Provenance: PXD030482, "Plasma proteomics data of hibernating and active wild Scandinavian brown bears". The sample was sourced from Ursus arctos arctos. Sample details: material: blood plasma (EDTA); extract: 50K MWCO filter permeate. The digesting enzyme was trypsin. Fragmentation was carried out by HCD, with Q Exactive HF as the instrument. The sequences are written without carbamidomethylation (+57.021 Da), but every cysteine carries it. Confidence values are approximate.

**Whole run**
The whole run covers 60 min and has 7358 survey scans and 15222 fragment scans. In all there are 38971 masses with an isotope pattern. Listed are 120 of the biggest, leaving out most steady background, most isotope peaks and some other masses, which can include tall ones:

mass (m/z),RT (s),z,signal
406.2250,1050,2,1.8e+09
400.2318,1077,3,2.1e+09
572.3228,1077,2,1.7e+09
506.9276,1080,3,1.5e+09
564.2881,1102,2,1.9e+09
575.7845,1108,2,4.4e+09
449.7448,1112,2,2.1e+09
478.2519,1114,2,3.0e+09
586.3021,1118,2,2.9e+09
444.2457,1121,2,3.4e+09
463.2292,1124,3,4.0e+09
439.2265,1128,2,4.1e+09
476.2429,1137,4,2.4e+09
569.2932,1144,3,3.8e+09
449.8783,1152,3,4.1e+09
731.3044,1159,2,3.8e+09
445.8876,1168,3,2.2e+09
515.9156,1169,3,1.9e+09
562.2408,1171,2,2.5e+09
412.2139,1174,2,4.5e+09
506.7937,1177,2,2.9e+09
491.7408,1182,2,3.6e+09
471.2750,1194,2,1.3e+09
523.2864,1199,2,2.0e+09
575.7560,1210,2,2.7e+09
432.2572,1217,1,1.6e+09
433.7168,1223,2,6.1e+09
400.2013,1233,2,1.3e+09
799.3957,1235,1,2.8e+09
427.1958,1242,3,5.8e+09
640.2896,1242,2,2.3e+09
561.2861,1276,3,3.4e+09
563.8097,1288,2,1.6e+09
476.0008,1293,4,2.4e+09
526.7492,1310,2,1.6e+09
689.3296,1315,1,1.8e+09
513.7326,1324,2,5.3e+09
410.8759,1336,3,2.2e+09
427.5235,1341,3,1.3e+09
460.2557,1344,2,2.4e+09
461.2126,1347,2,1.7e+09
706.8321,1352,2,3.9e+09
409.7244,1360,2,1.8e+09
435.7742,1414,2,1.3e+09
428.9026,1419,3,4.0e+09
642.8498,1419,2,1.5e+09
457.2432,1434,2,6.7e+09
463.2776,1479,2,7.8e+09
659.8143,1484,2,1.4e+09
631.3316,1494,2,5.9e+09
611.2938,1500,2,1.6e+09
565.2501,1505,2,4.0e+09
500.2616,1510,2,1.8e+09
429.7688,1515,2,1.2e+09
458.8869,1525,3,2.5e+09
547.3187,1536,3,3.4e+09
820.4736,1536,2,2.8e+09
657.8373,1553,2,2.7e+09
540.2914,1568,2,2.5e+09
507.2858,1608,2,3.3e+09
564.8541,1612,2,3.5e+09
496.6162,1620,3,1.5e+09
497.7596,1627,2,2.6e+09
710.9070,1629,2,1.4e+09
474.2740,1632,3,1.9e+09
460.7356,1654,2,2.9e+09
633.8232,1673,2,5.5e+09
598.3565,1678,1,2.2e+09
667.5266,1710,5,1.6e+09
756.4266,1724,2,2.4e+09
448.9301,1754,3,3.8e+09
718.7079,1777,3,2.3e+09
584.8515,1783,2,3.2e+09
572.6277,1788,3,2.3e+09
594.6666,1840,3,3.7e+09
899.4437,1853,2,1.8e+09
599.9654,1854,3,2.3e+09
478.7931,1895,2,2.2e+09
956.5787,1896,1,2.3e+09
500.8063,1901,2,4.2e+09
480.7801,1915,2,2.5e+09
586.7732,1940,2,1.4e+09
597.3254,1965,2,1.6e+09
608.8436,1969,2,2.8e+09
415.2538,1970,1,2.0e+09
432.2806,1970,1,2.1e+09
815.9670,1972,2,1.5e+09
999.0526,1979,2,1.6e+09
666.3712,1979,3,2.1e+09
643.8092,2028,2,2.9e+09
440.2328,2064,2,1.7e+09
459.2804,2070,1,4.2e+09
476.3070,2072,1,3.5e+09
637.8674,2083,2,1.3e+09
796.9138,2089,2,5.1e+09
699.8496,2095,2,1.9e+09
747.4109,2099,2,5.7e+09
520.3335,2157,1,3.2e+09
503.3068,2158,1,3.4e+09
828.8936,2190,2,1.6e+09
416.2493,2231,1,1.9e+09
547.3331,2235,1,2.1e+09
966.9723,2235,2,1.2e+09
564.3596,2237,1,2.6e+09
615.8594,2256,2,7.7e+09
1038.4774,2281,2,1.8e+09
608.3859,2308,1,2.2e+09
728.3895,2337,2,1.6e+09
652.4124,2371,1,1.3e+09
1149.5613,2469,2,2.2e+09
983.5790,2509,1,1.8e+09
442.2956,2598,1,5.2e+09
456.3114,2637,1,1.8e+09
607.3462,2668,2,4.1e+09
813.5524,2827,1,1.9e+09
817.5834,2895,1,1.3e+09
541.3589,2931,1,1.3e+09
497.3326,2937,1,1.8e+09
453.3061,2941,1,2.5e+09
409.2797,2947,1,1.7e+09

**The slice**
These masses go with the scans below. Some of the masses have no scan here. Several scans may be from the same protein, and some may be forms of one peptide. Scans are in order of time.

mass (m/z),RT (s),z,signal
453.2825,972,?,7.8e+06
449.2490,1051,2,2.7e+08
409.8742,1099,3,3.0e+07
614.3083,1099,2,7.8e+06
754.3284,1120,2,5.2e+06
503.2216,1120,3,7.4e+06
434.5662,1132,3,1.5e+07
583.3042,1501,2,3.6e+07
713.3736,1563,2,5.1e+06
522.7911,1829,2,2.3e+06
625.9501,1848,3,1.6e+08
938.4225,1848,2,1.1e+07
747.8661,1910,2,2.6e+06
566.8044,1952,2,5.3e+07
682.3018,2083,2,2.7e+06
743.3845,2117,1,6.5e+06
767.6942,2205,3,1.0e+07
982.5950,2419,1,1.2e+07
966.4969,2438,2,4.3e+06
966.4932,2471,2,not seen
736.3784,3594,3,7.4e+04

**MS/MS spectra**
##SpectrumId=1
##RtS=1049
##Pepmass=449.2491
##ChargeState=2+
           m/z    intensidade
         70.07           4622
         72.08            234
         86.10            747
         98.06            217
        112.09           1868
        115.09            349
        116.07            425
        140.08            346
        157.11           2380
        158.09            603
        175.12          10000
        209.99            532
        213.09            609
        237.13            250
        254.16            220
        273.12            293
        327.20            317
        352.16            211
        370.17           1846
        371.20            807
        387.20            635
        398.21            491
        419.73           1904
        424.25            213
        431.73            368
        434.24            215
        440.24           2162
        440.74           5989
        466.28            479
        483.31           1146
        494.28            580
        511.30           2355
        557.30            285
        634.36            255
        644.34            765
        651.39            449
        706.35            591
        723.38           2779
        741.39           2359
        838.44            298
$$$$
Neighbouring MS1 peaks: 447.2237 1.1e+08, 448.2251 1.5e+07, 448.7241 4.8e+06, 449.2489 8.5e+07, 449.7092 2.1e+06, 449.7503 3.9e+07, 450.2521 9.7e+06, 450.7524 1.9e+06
Peptide call: RPSGIPDR
Probability: 99%
Other contenders: none
Source protein: Ig-like domain-containing protein (A0A452RK16, Ursus americanus)
Ions assigned:
mz,ion
70.07,immonium P
86.10,immonium L/I
112.09,immonium R-NH3
157.11,y(1)-H2O
158.09,y(1)-NH3
175.12,y(1)
213.09,PD internal
237.13,b(2)-NH3
254.16,b(2)
273.12,y(2)-NH3
370.17,y(3)-NH3
371.20,y(7)(2+)
387.20,y(3)
398.21,b(4)
440.24,p-H2O(2+)
440.74,p-NH3(2+)
483.31,a(5)
494.28,b(5)-NH3
511.30,b(5)
557.30,y(5)
644.34,y(6)
706.35,b(7)-NH3
723.38,b(7)
741.39,y(7)

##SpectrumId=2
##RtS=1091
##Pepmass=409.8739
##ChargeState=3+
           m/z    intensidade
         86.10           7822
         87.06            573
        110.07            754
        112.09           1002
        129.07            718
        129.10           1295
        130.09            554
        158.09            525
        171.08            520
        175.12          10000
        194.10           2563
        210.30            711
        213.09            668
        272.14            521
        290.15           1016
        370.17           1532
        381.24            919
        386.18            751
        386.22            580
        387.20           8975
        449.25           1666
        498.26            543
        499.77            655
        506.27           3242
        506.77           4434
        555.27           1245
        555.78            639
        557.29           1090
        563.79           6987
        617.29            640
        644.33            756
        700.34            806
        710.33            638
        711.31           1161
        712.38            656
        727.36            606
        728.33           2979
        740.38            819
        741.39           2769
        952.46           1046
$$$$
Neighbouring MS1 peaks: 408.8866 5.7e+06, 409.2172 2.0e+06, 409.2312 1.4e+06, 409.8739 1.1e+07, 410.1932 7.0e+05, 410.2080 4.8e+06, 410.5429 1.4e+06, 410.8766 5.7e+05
Relative to scan 1, the neutral mass is about 330.12 Da heavier. Shared peaks include that scan's y(1), y(3), y(6) and y(7). Moved by the same mass: that scan's b(4) to 728.33 (b(7) here).
Peptide call: TDNRPSGIPDR
Probability: 99%
Other contenders: none
Source protein: Ig-like domain-containing protein (A0A452RK16, Ursus americanus)
Ions assigned:
mz,ion
86.10,immonium L/I
87.06,immonium N
112.09,immonium R-NH3
158.09,y(1)-NH3
175.12,y(1)
194.10,y(3)(2+)
213.09,PD internal
272.14,y(2)-H2O
290.15,y(2)
370.17,y(3)-NH3
386.18,DNR internal
387.20,y(3)
449.25,y(8)(2+)
506.27,y(9)(2+)
555.27,y(10)-NH3(2+)
563.79,y(10)(2+)
644.33,y(6)
700.34,a(7)
710.33,b(7)-H2O
711.31,b(7)-NH3
728.33,b(7)
741.39,y(7)

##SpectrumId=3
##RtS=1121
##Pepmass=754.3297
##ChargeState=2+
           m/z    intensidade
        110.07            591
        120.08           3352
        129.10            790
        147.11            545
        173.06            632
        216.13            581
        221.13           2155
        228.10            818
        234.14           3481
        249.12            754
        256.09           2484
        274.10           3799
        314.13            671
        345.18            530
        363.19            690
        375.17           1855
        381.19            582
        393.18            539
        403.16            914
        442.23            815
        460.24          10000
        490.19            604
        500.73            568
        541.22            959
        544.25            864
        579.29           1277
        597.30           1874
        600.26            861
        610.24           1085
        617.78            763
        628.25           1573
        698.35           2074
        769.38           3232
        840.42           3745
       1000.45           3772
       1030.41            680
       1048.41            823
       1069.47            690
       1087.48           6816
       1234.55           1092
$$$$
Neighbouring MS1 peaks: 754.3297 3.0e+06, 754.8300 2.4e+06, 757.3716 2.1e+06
Peptide call: GDTFSCAATHPESK
Probability: 99%
Other contenders: none
Source protein: Ig-like domain-containing protein (A0A452QNT5, Ursus americanus)
Ions assigned:
mz,ion
110.07,immonium H
120.08,immonium F
129.10,y(1)-H2O
147.11,y(1)
173.06,b(2)
216.13,y(2)-H2O
221.13,TF-CO internal
234.14,y(2)
249.12,TF internal
256.09,b(3)-H2O
274.10,b(3)
314.13,PES internal
345.18,y(3)-H2O
363.19,y(3)
381.19,AATH internal
403.16,b(4)-H2O
442.23,y(4)-H2O
460.24,y(4)
490.19,b(5)-H2O
500.73,y(9)(2+)
544.25,y(10)(2+)
579.29,y(5)-H2O
597.30,y(5)
617.78,y(11)(2+)
698.35,y(6)
769.38,y(7)
840.42,y(8)
1000.45,y(9)
1030.41,b(10)-H2O
1048.41,b(10)
1069.47,y(10)-H2O
1087.48,y(10)
1234.55,y(11)

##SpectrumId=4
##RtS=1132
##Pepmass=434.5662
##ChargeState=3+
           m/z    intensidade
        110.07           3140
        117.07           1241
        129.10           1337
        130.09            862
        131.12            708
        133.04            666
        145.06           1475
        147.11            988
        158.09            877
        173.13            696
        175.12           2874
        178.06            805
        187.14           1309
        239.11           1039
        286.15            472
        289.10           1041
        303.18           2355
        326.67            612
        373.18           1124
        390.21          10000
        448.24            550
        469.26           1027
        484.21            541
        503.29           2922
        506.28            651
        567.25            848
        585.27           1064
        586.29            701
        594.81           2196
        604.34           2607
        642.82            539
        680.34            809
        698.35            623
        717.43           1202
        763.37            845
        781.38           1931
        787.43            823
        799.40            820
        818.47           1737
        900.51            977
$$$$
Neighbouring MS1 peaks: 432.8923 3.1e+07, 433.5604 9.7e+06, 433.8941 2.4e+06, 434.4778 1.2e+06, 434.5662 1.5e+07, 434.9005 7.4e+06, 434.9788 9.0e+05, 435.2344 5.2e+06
Peptide call: SGTTHTLTISGAR
Probability: 99%
Other contenders: none
Source protein: a variant or close relative of Ig-like domain-containing protein (A0A452RK16, Ursus americanus)
Ions assigned:
mz,ion
110.07,immonium H
117.07,a(2)
145.06,b(2)
158.09,y(1)-NH3
175.12,y(1)
239.11,TH internal
286.15,y(3)-NH3
303.18,y(3)
373.18,y(4)-NH3
390.21,y(4)
469.26,y(9)-H2O(2+)
484.21,b(5)
503.29,y(5)
567.25,b(6)-H2O
585.27,b(6)
604.34,y(6)
680.34,b(7)-H2O
698.35,b(7)
717.43,y(7)
781.38,b(8)-H2O
799.40,b(8)
818.47,y(8)

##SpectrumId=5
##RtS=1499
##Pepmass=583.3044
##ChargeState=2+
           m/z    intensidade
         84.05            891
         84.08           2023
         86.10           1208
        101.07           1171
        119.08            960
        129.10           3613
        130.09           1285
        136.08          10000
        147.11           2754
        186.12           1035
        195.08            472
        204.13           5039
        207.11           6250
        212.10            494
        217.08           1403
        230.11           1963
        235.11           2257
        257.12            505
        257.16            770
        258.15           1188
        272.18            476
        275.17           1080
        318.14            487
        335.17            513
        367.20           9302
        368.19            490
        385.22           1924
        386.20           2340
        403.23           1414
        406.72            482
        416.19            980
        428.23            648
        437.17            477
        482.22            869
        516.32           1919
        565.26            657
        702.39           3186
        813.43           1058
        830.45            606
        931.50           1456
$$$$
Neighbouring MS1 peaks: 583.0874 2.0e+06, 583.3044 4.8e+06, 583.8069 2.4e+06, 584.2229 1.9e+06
Peptide call: AYTQWIQQK
Probability: 99%
Other contenders: none
Source protein: Ig-like domain-containing protein (A0A452RK16, Ursus americanus)
Ions assigned:
mz,ion
84.05,immonium Q-NH3
84.08,immonium K-NH3
86.10,immonium L/I
101.07,immonium Q
129.10,y(1)-H2O
130.09,y(1)-NH3
136.08,immonium Y
147.11,y(1)
207.11,a(2)
212.10,TQ-H2O internal
230.11,TQ internal
235.11,b(2)
257.12,QQ internal
257.16,y(2)-H2O
258.15,y(2)-NH3
275.17,y(2)
318.14,b(3)-H2O
385.22,y(3)-H2O
386.20,y(3)-NH3
403.23,y(3)
416.19,TQW internal
428.23,QWI internal
516.32,y(4)
702.39,y(5)
813.43,y(6)-NH3
830.45,y(6)
931.50,y(7)

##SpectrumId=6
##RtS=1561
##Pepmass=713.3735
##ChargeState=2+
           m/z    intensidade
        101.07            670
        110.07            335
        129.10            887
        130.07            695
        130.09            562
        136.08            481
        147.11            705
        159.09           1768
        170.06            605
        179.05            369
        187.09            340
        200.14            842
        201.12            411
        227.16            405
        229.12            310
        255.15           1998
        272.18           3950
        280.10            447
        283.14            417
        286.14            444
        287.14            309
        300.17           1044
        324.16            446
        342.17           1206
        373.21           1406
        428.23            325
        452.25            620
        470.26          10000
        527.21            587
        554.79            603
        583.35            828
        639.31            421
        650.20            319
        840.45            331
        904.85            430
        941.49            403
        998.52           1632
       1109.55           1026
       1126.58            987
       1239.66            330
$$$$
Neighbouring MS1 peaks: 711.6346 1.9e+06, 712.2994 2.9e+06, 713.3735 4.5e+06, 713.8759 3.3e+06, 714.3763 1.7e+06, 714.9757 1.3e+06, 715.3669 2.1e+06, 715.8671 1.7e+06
Peptide call: WLQGTQELPPEK
Probability: 99%
Other contenders: none
Source protein: Ig-like domain-containing protein (A0A452QNT5, Ursus americanus)
Ions assigned:
mz,ion
101.07,immonium Q
129.10,y(1)-H2O
130.09,y(1)-NH3
147.11,y(1)
159.09,immonium W
272.18,a(2)
300.17,b(2)
324.16,PPE internal
373.21,y(3)
428.23,b(3)
452.25,y(4)-H2O
470.26,y(4)
554.79,y(10)-H2O(2+)
583.35,y(5)
840.45,y(7)
941.49,y(8)
998.52,y(9)
1109.55,y(10)-NH3
1126.58,y(10)
1239.66,y(11)

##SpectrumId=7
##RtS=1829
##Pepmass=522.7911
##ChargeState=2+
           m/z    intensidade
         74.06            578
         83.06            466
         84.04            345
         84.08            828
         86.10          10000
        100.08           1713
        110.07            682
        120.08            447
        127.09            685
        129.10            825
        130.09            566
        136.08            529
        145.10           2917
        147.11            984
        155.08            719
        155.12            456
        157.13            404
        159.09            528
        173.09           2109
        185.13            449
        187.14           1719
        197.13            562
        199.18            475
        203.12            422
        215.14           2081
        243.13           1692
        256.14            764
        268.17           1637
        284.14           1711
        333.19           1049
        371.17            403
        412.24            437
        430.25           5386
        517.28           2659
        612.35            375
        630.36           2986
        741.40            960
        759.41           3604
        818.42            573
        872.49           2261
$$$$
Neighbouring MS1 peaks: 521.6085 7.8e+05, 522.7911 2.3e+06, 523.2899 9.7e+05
Peptide call: ATLELSPWK
Probability: 99%
Other contenders: none
Source protein: Apolipoprotein B-100 (APOB, A0A8M1F8I6, Ursus maritimus)
Ions assigned:
mz,ion
74.06,immonium T
84.04,immonium E-H2O
84.08,immonium K-NH3
86.10,immonium L/I
129.10,y(1)-H2O
130.09,y(1)-NH3
145.10,a(2)
147.11,y(1)
155.08,b(2)-H2O
159.09,immonium W
173.09,b(2)
187.14,TL-CO internal
197.13,TL-H2O internal
215.14,TL internal
243.13,LE internal
256.14,PW-CO internal
268.17,b(3)-H2O
284.14,PW internal
333.19,y(2)
371.17,SPW internal
412.24,y(3)-H2O
430.25,y(3)
517.28,y(4)
612.35,y(5)-H2O
630.36,y(5)
741.40,y(6)-H2O
759.41,y(6)
872.49,y(7)

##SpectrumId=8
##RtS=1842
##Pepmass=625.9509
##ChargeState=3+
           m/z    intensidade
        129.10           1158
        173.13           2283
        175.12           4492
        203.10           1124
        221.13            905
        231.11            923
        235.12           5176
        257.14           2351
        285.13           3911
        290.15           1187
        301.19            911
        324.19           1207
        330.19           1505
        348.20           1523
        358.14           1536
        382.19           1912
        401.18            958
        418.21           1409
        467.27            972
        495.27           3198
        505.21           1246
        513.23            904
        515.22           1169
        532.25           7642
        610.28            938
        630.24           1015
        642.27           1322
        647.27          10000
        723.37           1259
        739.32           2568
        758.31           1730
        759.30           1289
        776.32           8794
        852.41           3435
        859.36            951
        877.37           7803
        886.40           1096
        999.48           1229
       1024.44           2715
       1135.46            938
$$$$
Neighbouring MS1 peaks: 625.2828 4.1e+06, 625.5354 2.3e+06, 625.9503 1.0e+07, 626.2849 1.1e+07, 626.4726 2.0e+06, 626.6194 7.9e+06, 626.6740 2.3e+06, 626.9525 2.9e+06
Peptide call: LPHFPMEFTEDNQDR
Probability: 99%
Other contenders: none
Source protein: Clusterin (CLU, A0A8M1FGB0, Ursus maritimus)
Ions assigned:
mz,ion
175.12,y(1)
235.12,PH internal
257.14,HF-CO internal
285.13,HF internal
290.15,y(2)
330.19,b(3)-H2O
348.20,b(3)
358.14,PME internal
382.19,PHF internal
401.18,y(3)-NH3
418.21,y(3)
467.27,a(4)
495.27,b(4)
505.21,FPME internal
513.23,HFPM internal
515.22,y(4)-NH3
532.25,y(4)
647.27,y(5)
723.37,b(6)
739.32,PHFPME internal
758.31,y(6)-H2O
776.32,y(6)
852.41,b(7)
859.36,y(7)-H2O
877.37,y(7)
999.48,b(8)
1024.44,y(8)
1135.46,y(9)-H2O

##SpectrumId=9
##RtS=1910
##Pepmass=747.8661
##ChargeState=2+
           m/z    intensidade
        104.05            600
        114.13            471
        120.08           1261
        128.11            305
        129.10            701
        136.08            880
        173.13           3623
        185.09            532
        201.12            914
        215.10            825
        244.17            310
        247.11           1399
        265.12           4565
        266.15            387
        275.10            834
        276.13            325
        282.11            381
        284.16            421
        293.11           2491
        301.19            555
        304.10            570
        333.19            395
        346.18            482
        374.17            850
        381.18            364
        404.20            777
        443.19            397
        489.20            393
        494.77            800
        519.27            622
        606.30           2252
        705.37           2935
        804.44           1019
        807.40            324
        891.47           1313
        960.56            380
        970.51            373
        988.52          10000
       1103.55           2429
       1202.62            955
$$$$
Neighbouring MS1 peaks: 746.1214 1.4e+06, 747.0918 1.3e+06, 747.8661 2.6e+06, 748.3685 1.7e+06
Peptide call: EYVDPSVVSWTGR
Probability: 99%
Other contenders: none
Source protein: Apolipoprotein B-100 (APOB, A0A8M1F8I6, Ursus maritimus)
Ions assigned:
mz,ion
136.08,immonium Y
185.09,PS internal
215.10,VD internal
265.12,a(2)
266.15,PSV-H2O internal
275.10,b(2)-H2O
284.16,PSV internal
293.11,b(2)
333.19,y(3)
374.17,b(3)-H2O
489.20,b(4)-H2O
494.77,y(9)(2+)
519.27,y(4)
606.30,y(5)
705.37,y(6)
804.44,y(7)
891.47,y(8)
970.51,y(9)-H2O
988.52,y(9)
1103.55,y(10)
1202.62,y(11)

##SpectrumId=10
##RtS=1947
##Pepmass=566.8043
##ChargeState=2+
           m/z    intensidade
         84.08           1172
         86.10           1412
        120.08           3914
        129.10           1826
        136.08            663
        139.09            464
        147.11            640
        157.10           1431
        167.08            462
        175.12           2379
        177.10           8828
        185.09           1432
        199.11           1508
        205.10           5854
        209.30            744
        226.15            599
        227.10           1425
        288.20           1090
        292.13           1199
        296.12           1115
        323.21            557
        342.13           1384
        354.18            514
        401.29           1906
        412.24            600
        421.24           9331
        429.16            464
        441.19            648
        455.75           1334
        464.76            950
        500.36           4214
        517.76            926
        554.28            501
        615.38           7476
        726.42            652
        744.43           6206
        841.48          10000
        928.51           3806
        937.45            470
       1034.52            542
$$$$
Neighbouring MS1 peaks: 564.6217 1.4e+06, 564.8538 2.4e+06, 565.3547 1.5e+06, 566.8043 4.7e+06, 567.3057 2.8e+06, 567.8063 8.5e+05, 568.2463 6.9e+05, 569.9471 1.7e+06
Peptide call: GFSPEDVLIR
Probability: 99%
Other contenders: none
Source protein: Ig-like domain-containing protein (A0A452QNT5, Ursus americanus)
Ions assigned:
mz,ion
86.10,immonium L/I
120.08,immonium F
157.10,SP-CO internal
167.08,SP-H2O internal
175.12,y(1)
177.10,a(2)
185.09,SP internal
199.11,PE-CO internal
205.10,b(2)
227.10,PE internal
288.20,y(2)
292.13,b(3)
342.13,PED internal
401.29,y(3)
412.24,y(7)-H2O(2+)
421.24,y(7)(2+)
455.75,y(8)-H2O(2+)
464.76,y(8)(2+)
500.36,y(4)
554.28,PEDVL internal
615.38,y(5)
726.42,y(6)-H2O
744.43,y(6)
841.48,y(7)
928.51,y(8)

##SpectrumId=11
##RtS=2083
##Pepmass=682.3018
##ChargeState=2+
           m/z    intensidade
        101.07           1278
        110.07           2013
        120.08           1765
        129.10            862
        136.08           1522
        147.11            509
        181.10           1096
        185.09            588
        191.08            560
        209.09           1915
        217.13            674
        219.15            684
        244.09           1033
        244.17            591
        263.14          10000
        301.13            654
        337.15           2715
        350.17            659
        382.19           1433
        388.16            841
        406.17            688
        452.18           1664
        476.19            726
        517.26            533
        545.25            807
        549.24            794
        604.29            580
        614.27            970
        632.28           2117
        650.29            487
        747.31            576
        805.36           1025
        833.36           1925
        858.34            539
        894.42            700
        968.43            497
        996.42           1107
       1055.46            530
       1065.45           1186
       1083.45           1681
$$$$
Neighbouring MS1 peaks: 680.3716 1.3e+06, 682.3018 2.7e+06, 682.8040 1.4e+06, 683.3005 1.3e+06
Peptide call: EPQDPFHYSPF
Probability: 90%
Other contenders: none
Source protein: Clusterin (CLU, A0A8M1FGB0, Ursus maritimus)
Ions assigned:
mz,ion
101.07,immonium Q
110.07,immonium H
120.08,immonium F
136.08,immonium Y
185.09,SP internal
209.09,b(2)-H2O
244.09,QD internal
263.14,y(2)
301.13,HY internal
337.15,b(3)-H2O
350.17,y(3)
382.19,PFH internal
388.16,HYS internal
452.18,b(4)-H2O
545.25,PFHY internal
549.24,b(5)-H2O
632.28,y(5)-H2O
650.29,y(5)
833.36,b(7)-H2O
894.42,y(7)
996.42,b(8)-H2O
1083.45,b(9)-H2O

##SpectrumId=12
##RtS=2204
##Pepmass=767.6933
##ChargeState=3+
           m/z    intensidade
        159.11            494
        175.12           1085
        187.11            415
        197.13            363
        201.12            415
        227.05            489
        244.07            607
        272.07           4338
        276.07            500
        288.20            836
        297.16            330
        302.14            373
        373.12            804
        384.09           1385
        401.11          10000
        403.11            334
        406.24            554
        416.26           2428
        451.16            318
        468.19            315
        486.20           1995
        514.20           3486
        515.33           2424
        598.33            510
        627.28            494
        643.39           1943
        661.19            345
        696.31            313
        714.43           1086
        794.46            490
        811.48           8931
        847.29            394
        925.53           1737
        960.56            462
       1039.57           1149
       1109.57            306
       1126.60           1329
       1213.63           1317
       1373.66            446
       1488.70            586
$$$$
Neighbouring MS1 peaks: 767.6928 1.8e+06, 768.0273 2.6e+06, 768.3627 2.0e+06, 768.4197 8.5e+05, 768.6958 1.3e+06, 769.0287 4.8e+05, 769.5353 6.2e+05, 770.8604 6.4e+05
Peptide call: CQ[Ammonia-loss]EILSVDCSSNNPAQVQLR
Probability: 75%
Other contenders: none
Source protein: Clusterin (CLU, A0A8M1FGB0, Ursus maritimus), if the peptide is right
Ions assigned:
mz,ion
159.11,SV-CO internal
175.12,y(1)
187.11,SV internal
201.12,LS internal
244.07,a(2)
272.07,b(2)
276.07,DC internal
288.20,y(2)
297.16,PAQ internal
302.14,SVD internal
373.12,a(3)
384.09,b(3)-NH3
401.11,b(3)
406.24,y(7)(2+)
416.26,y(3)
486.20,a(4)
514.20,b(4)
515.33,y(4)
643.39,y(5)
696.31,b(6)-H2O
714.43,y(6)
794.46,y(7)-NH3
811.48,y(7)
925.53,y(8)
1039.57,y(9)
1109.57,y(10)-NH3
1126.60,y(10)
1213.63,y(11)
1373.66,y(12)
1488.70,y(13)

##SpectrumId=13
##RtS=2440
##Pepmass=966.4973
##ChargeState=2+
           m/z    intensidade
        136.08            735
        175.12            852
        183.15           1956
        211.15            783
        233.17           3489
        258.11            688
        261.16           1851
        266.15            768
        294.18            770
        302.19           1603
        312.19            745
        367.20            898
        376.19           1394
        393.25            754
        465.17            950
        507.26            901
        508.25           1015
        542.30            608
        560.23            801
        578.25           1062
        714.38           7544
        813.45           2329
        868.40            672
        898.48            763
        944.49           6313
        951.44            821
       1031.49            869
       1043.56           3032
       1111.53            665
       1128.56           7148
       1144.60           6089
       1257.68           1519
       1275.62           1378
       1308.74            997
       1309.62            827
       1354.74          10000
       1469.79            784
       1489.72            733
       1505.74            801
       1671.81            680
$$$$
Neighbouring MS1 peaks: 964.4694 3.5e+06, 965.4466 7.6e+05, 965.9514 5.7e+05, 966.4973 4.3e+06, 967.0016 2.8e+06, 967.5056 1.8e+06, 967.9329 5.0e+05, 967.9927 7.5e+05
Peptide call: LFDSDPITVMVPEVVS[Formyl]R
Probability: 85%
Other contenders: none
Source protein: Clusterin (CLU, A0A8M1FGB0, Ursus maritimus)
Ions assigned:
mz,ion
175.12,y(1)
183.15,PI-CO internal
211.15,PI internal
233.17,a(2)
261.16,b(2)
294.18,PIT-H2O internal
312.19,PIT internal
376.19,b(3)
465.17,FDSD internal
542.30,PITVM internal
560.23,b(5)-H2O
578.25,b(5)
714.38,y(6)
813.45,y(7)
944.49,y(8)
1043.56,y(9)
1144.60,y(10)
1257.68,y(11)
1354.74,y(12)

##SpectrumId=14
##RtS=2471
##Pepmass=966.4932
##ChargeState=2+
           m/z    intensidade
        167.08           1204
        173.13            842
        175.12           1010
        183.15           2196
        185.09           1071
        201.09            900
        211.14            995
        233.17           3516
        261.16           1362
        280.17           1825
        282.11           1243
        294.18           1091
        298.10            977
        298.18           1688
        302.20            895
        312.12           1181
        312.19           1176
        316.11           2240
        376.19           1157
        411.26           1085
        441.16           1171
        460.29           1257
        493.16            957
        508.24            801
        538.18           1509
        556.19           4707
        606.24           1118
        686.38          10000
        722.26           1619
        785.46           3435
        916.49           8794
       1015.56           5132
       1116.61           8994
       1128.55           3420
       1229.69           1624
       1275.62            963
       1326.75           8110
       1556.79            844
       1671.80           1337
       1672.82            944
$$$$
Same precursor as scan 13. A modification may sit on another residue here, which would move the fragments between the two sites. Recurring here: scan 13's b(2), b(3) and y(1).
Peptide call: LFDS[Formyl]DPITVMVPEVVSR
Probability: 90%
Other contenders: none
Source protein: Clusterin (CLU, A0A8M1FGB0, Ursus maritimus)
Ions assigned:
mz,ion
175.12,y(1)
183.15,PI-CO internal
211.14,PI internal
233.17,a(2)
261.16,b(2)
294.18,PIT-H2O internal
312.19,PIT internal
376.19,b(3)
411.26,PITV internal
460.29,y(4)
493.16,FDS[Formyl]D internal
606.24,b(5)
686.38,y(6)
785.46,y(7)
916.49,y(8)
1015.56,y(9)
1116.61,y(10)
1229.69,y(11)
1326.75,y(12)
1556.79,y(14)

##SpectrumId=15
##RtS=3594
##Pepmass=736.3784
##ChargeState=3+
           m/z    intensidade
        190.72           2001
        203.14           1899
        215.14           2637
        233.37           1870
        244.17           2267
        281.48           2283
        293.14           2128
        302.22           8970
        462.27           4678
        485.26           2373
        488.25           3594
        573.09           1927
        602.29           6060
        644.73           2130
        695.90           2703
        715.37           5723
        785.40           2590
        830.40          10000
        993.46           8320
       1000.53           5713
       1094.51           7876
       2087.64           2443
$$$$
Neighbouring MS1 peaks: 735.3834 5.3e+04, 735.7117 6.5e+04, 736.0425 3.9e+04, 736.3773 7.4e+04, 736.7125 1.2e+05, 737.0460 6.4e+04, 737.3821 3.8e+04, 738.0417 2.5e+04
Peptide call: SKPTVSASIELTYDLNSPER
Probability: 90%
Other contenders: none
Source protein: Apolipoprotein B-100 (APOB, A0A8M1F8I6, Ursus maritimus)
Ions assigned:
mz,ion
215.14,LT internal
488.25,y(4)
602.29,y(5)
715.37,y(6)
830.40,y(7)
993.46,y(8)
1000.53,b(10)
1094.51,y(9)

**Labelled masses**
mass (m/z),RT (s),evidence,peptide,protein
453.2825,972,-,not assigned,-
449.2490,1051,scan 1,RPSGIPDR,Ig-like domain-containing protein (A0A452RK16)
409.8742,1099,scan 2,TDNRPSGIPDR,Ig-like domain-containing protein (A0A452RK16)
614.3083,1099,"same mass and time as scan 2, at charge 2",TDNRPSGIPDR,Ig-like domain-containing protein (A0A452RK16)
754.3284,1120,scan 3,GDTFSCAATHPESK,Ig-like domain-containing protein (A0A452QNT5)
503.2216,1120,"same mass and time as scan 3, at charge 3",GDTFSCAATHPESK,Ig-like domain-containing protein (A0A452QNT5)
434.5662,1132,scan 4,SGTTHTLTISGAR,a variant or close relative of Ig-like domain-containing protein (A0A452RK16)
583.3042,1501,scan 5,AYTQWIQQK,Ig-like domain-containing protein (A0A452RK16)
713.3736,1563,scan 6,WLQGTQELPPEK,Ig-like domain-containing protein (A0A452QNT5)
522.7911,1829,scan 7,ATLELSPWK,APOB
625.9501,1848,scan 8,LPHFPMEFTEDNQDR,CLU
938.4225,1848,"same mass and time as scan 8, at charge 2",LPHFPMEFTEDNQDR,CLU
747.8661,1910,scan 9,EYVDPSVVSWTGR,APOB
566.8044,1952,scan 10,GFSPEDVLIR,Ig-like domain-containing protein (A0A452QNT5)
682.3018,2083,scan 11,EPQDPFHYSPF,CLU
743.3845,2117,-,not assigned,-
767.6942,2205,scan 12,CQ[Ammonia-loss]EILSVDCSSNNPAQVQLR (uncertain),"CLU, if the peptide is right"
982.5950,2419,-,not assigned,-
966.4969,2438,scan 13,LFDSDPITVMVPEVVS[Formyl]R,CLU
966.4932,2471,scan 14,LFDS[Formyl]DPITVMVPEVVSR,CLU
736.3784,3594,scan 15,SKPTVSASIELTYDLNSPER,APOB

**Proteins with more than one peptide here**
- Scans 1, 2, 4 and 5: 4 peptides of Ig-like domain-containing protein (A0A452RK16, Ursus americanus) or of its close relatives.
- Scans 3, 6 and 10: 3 peptides of Ig-like domain-containing protein (A0A452QNT5, Ursus americanus). These scans cover residues 292-305 and 348-369 of its 447 residues.
- Scans 7, 9 and 15: 3 peptides of Apolipoprotein B-100 (APOB, A0A8M1F8I6, Ursus maritimus). These scans cover residues 3319-3338, 3456-3464 and 4263-4275 of its 4441 residues.
- Scans 8, 11, 13 and 14: 3 peptides of Clusterin (CLU, A0A8M1FGB0, Ursus maritimus). These scans cover residues 228-238, 294-308 and 435-451 of its 475 residues. Scan 12 may belong here too.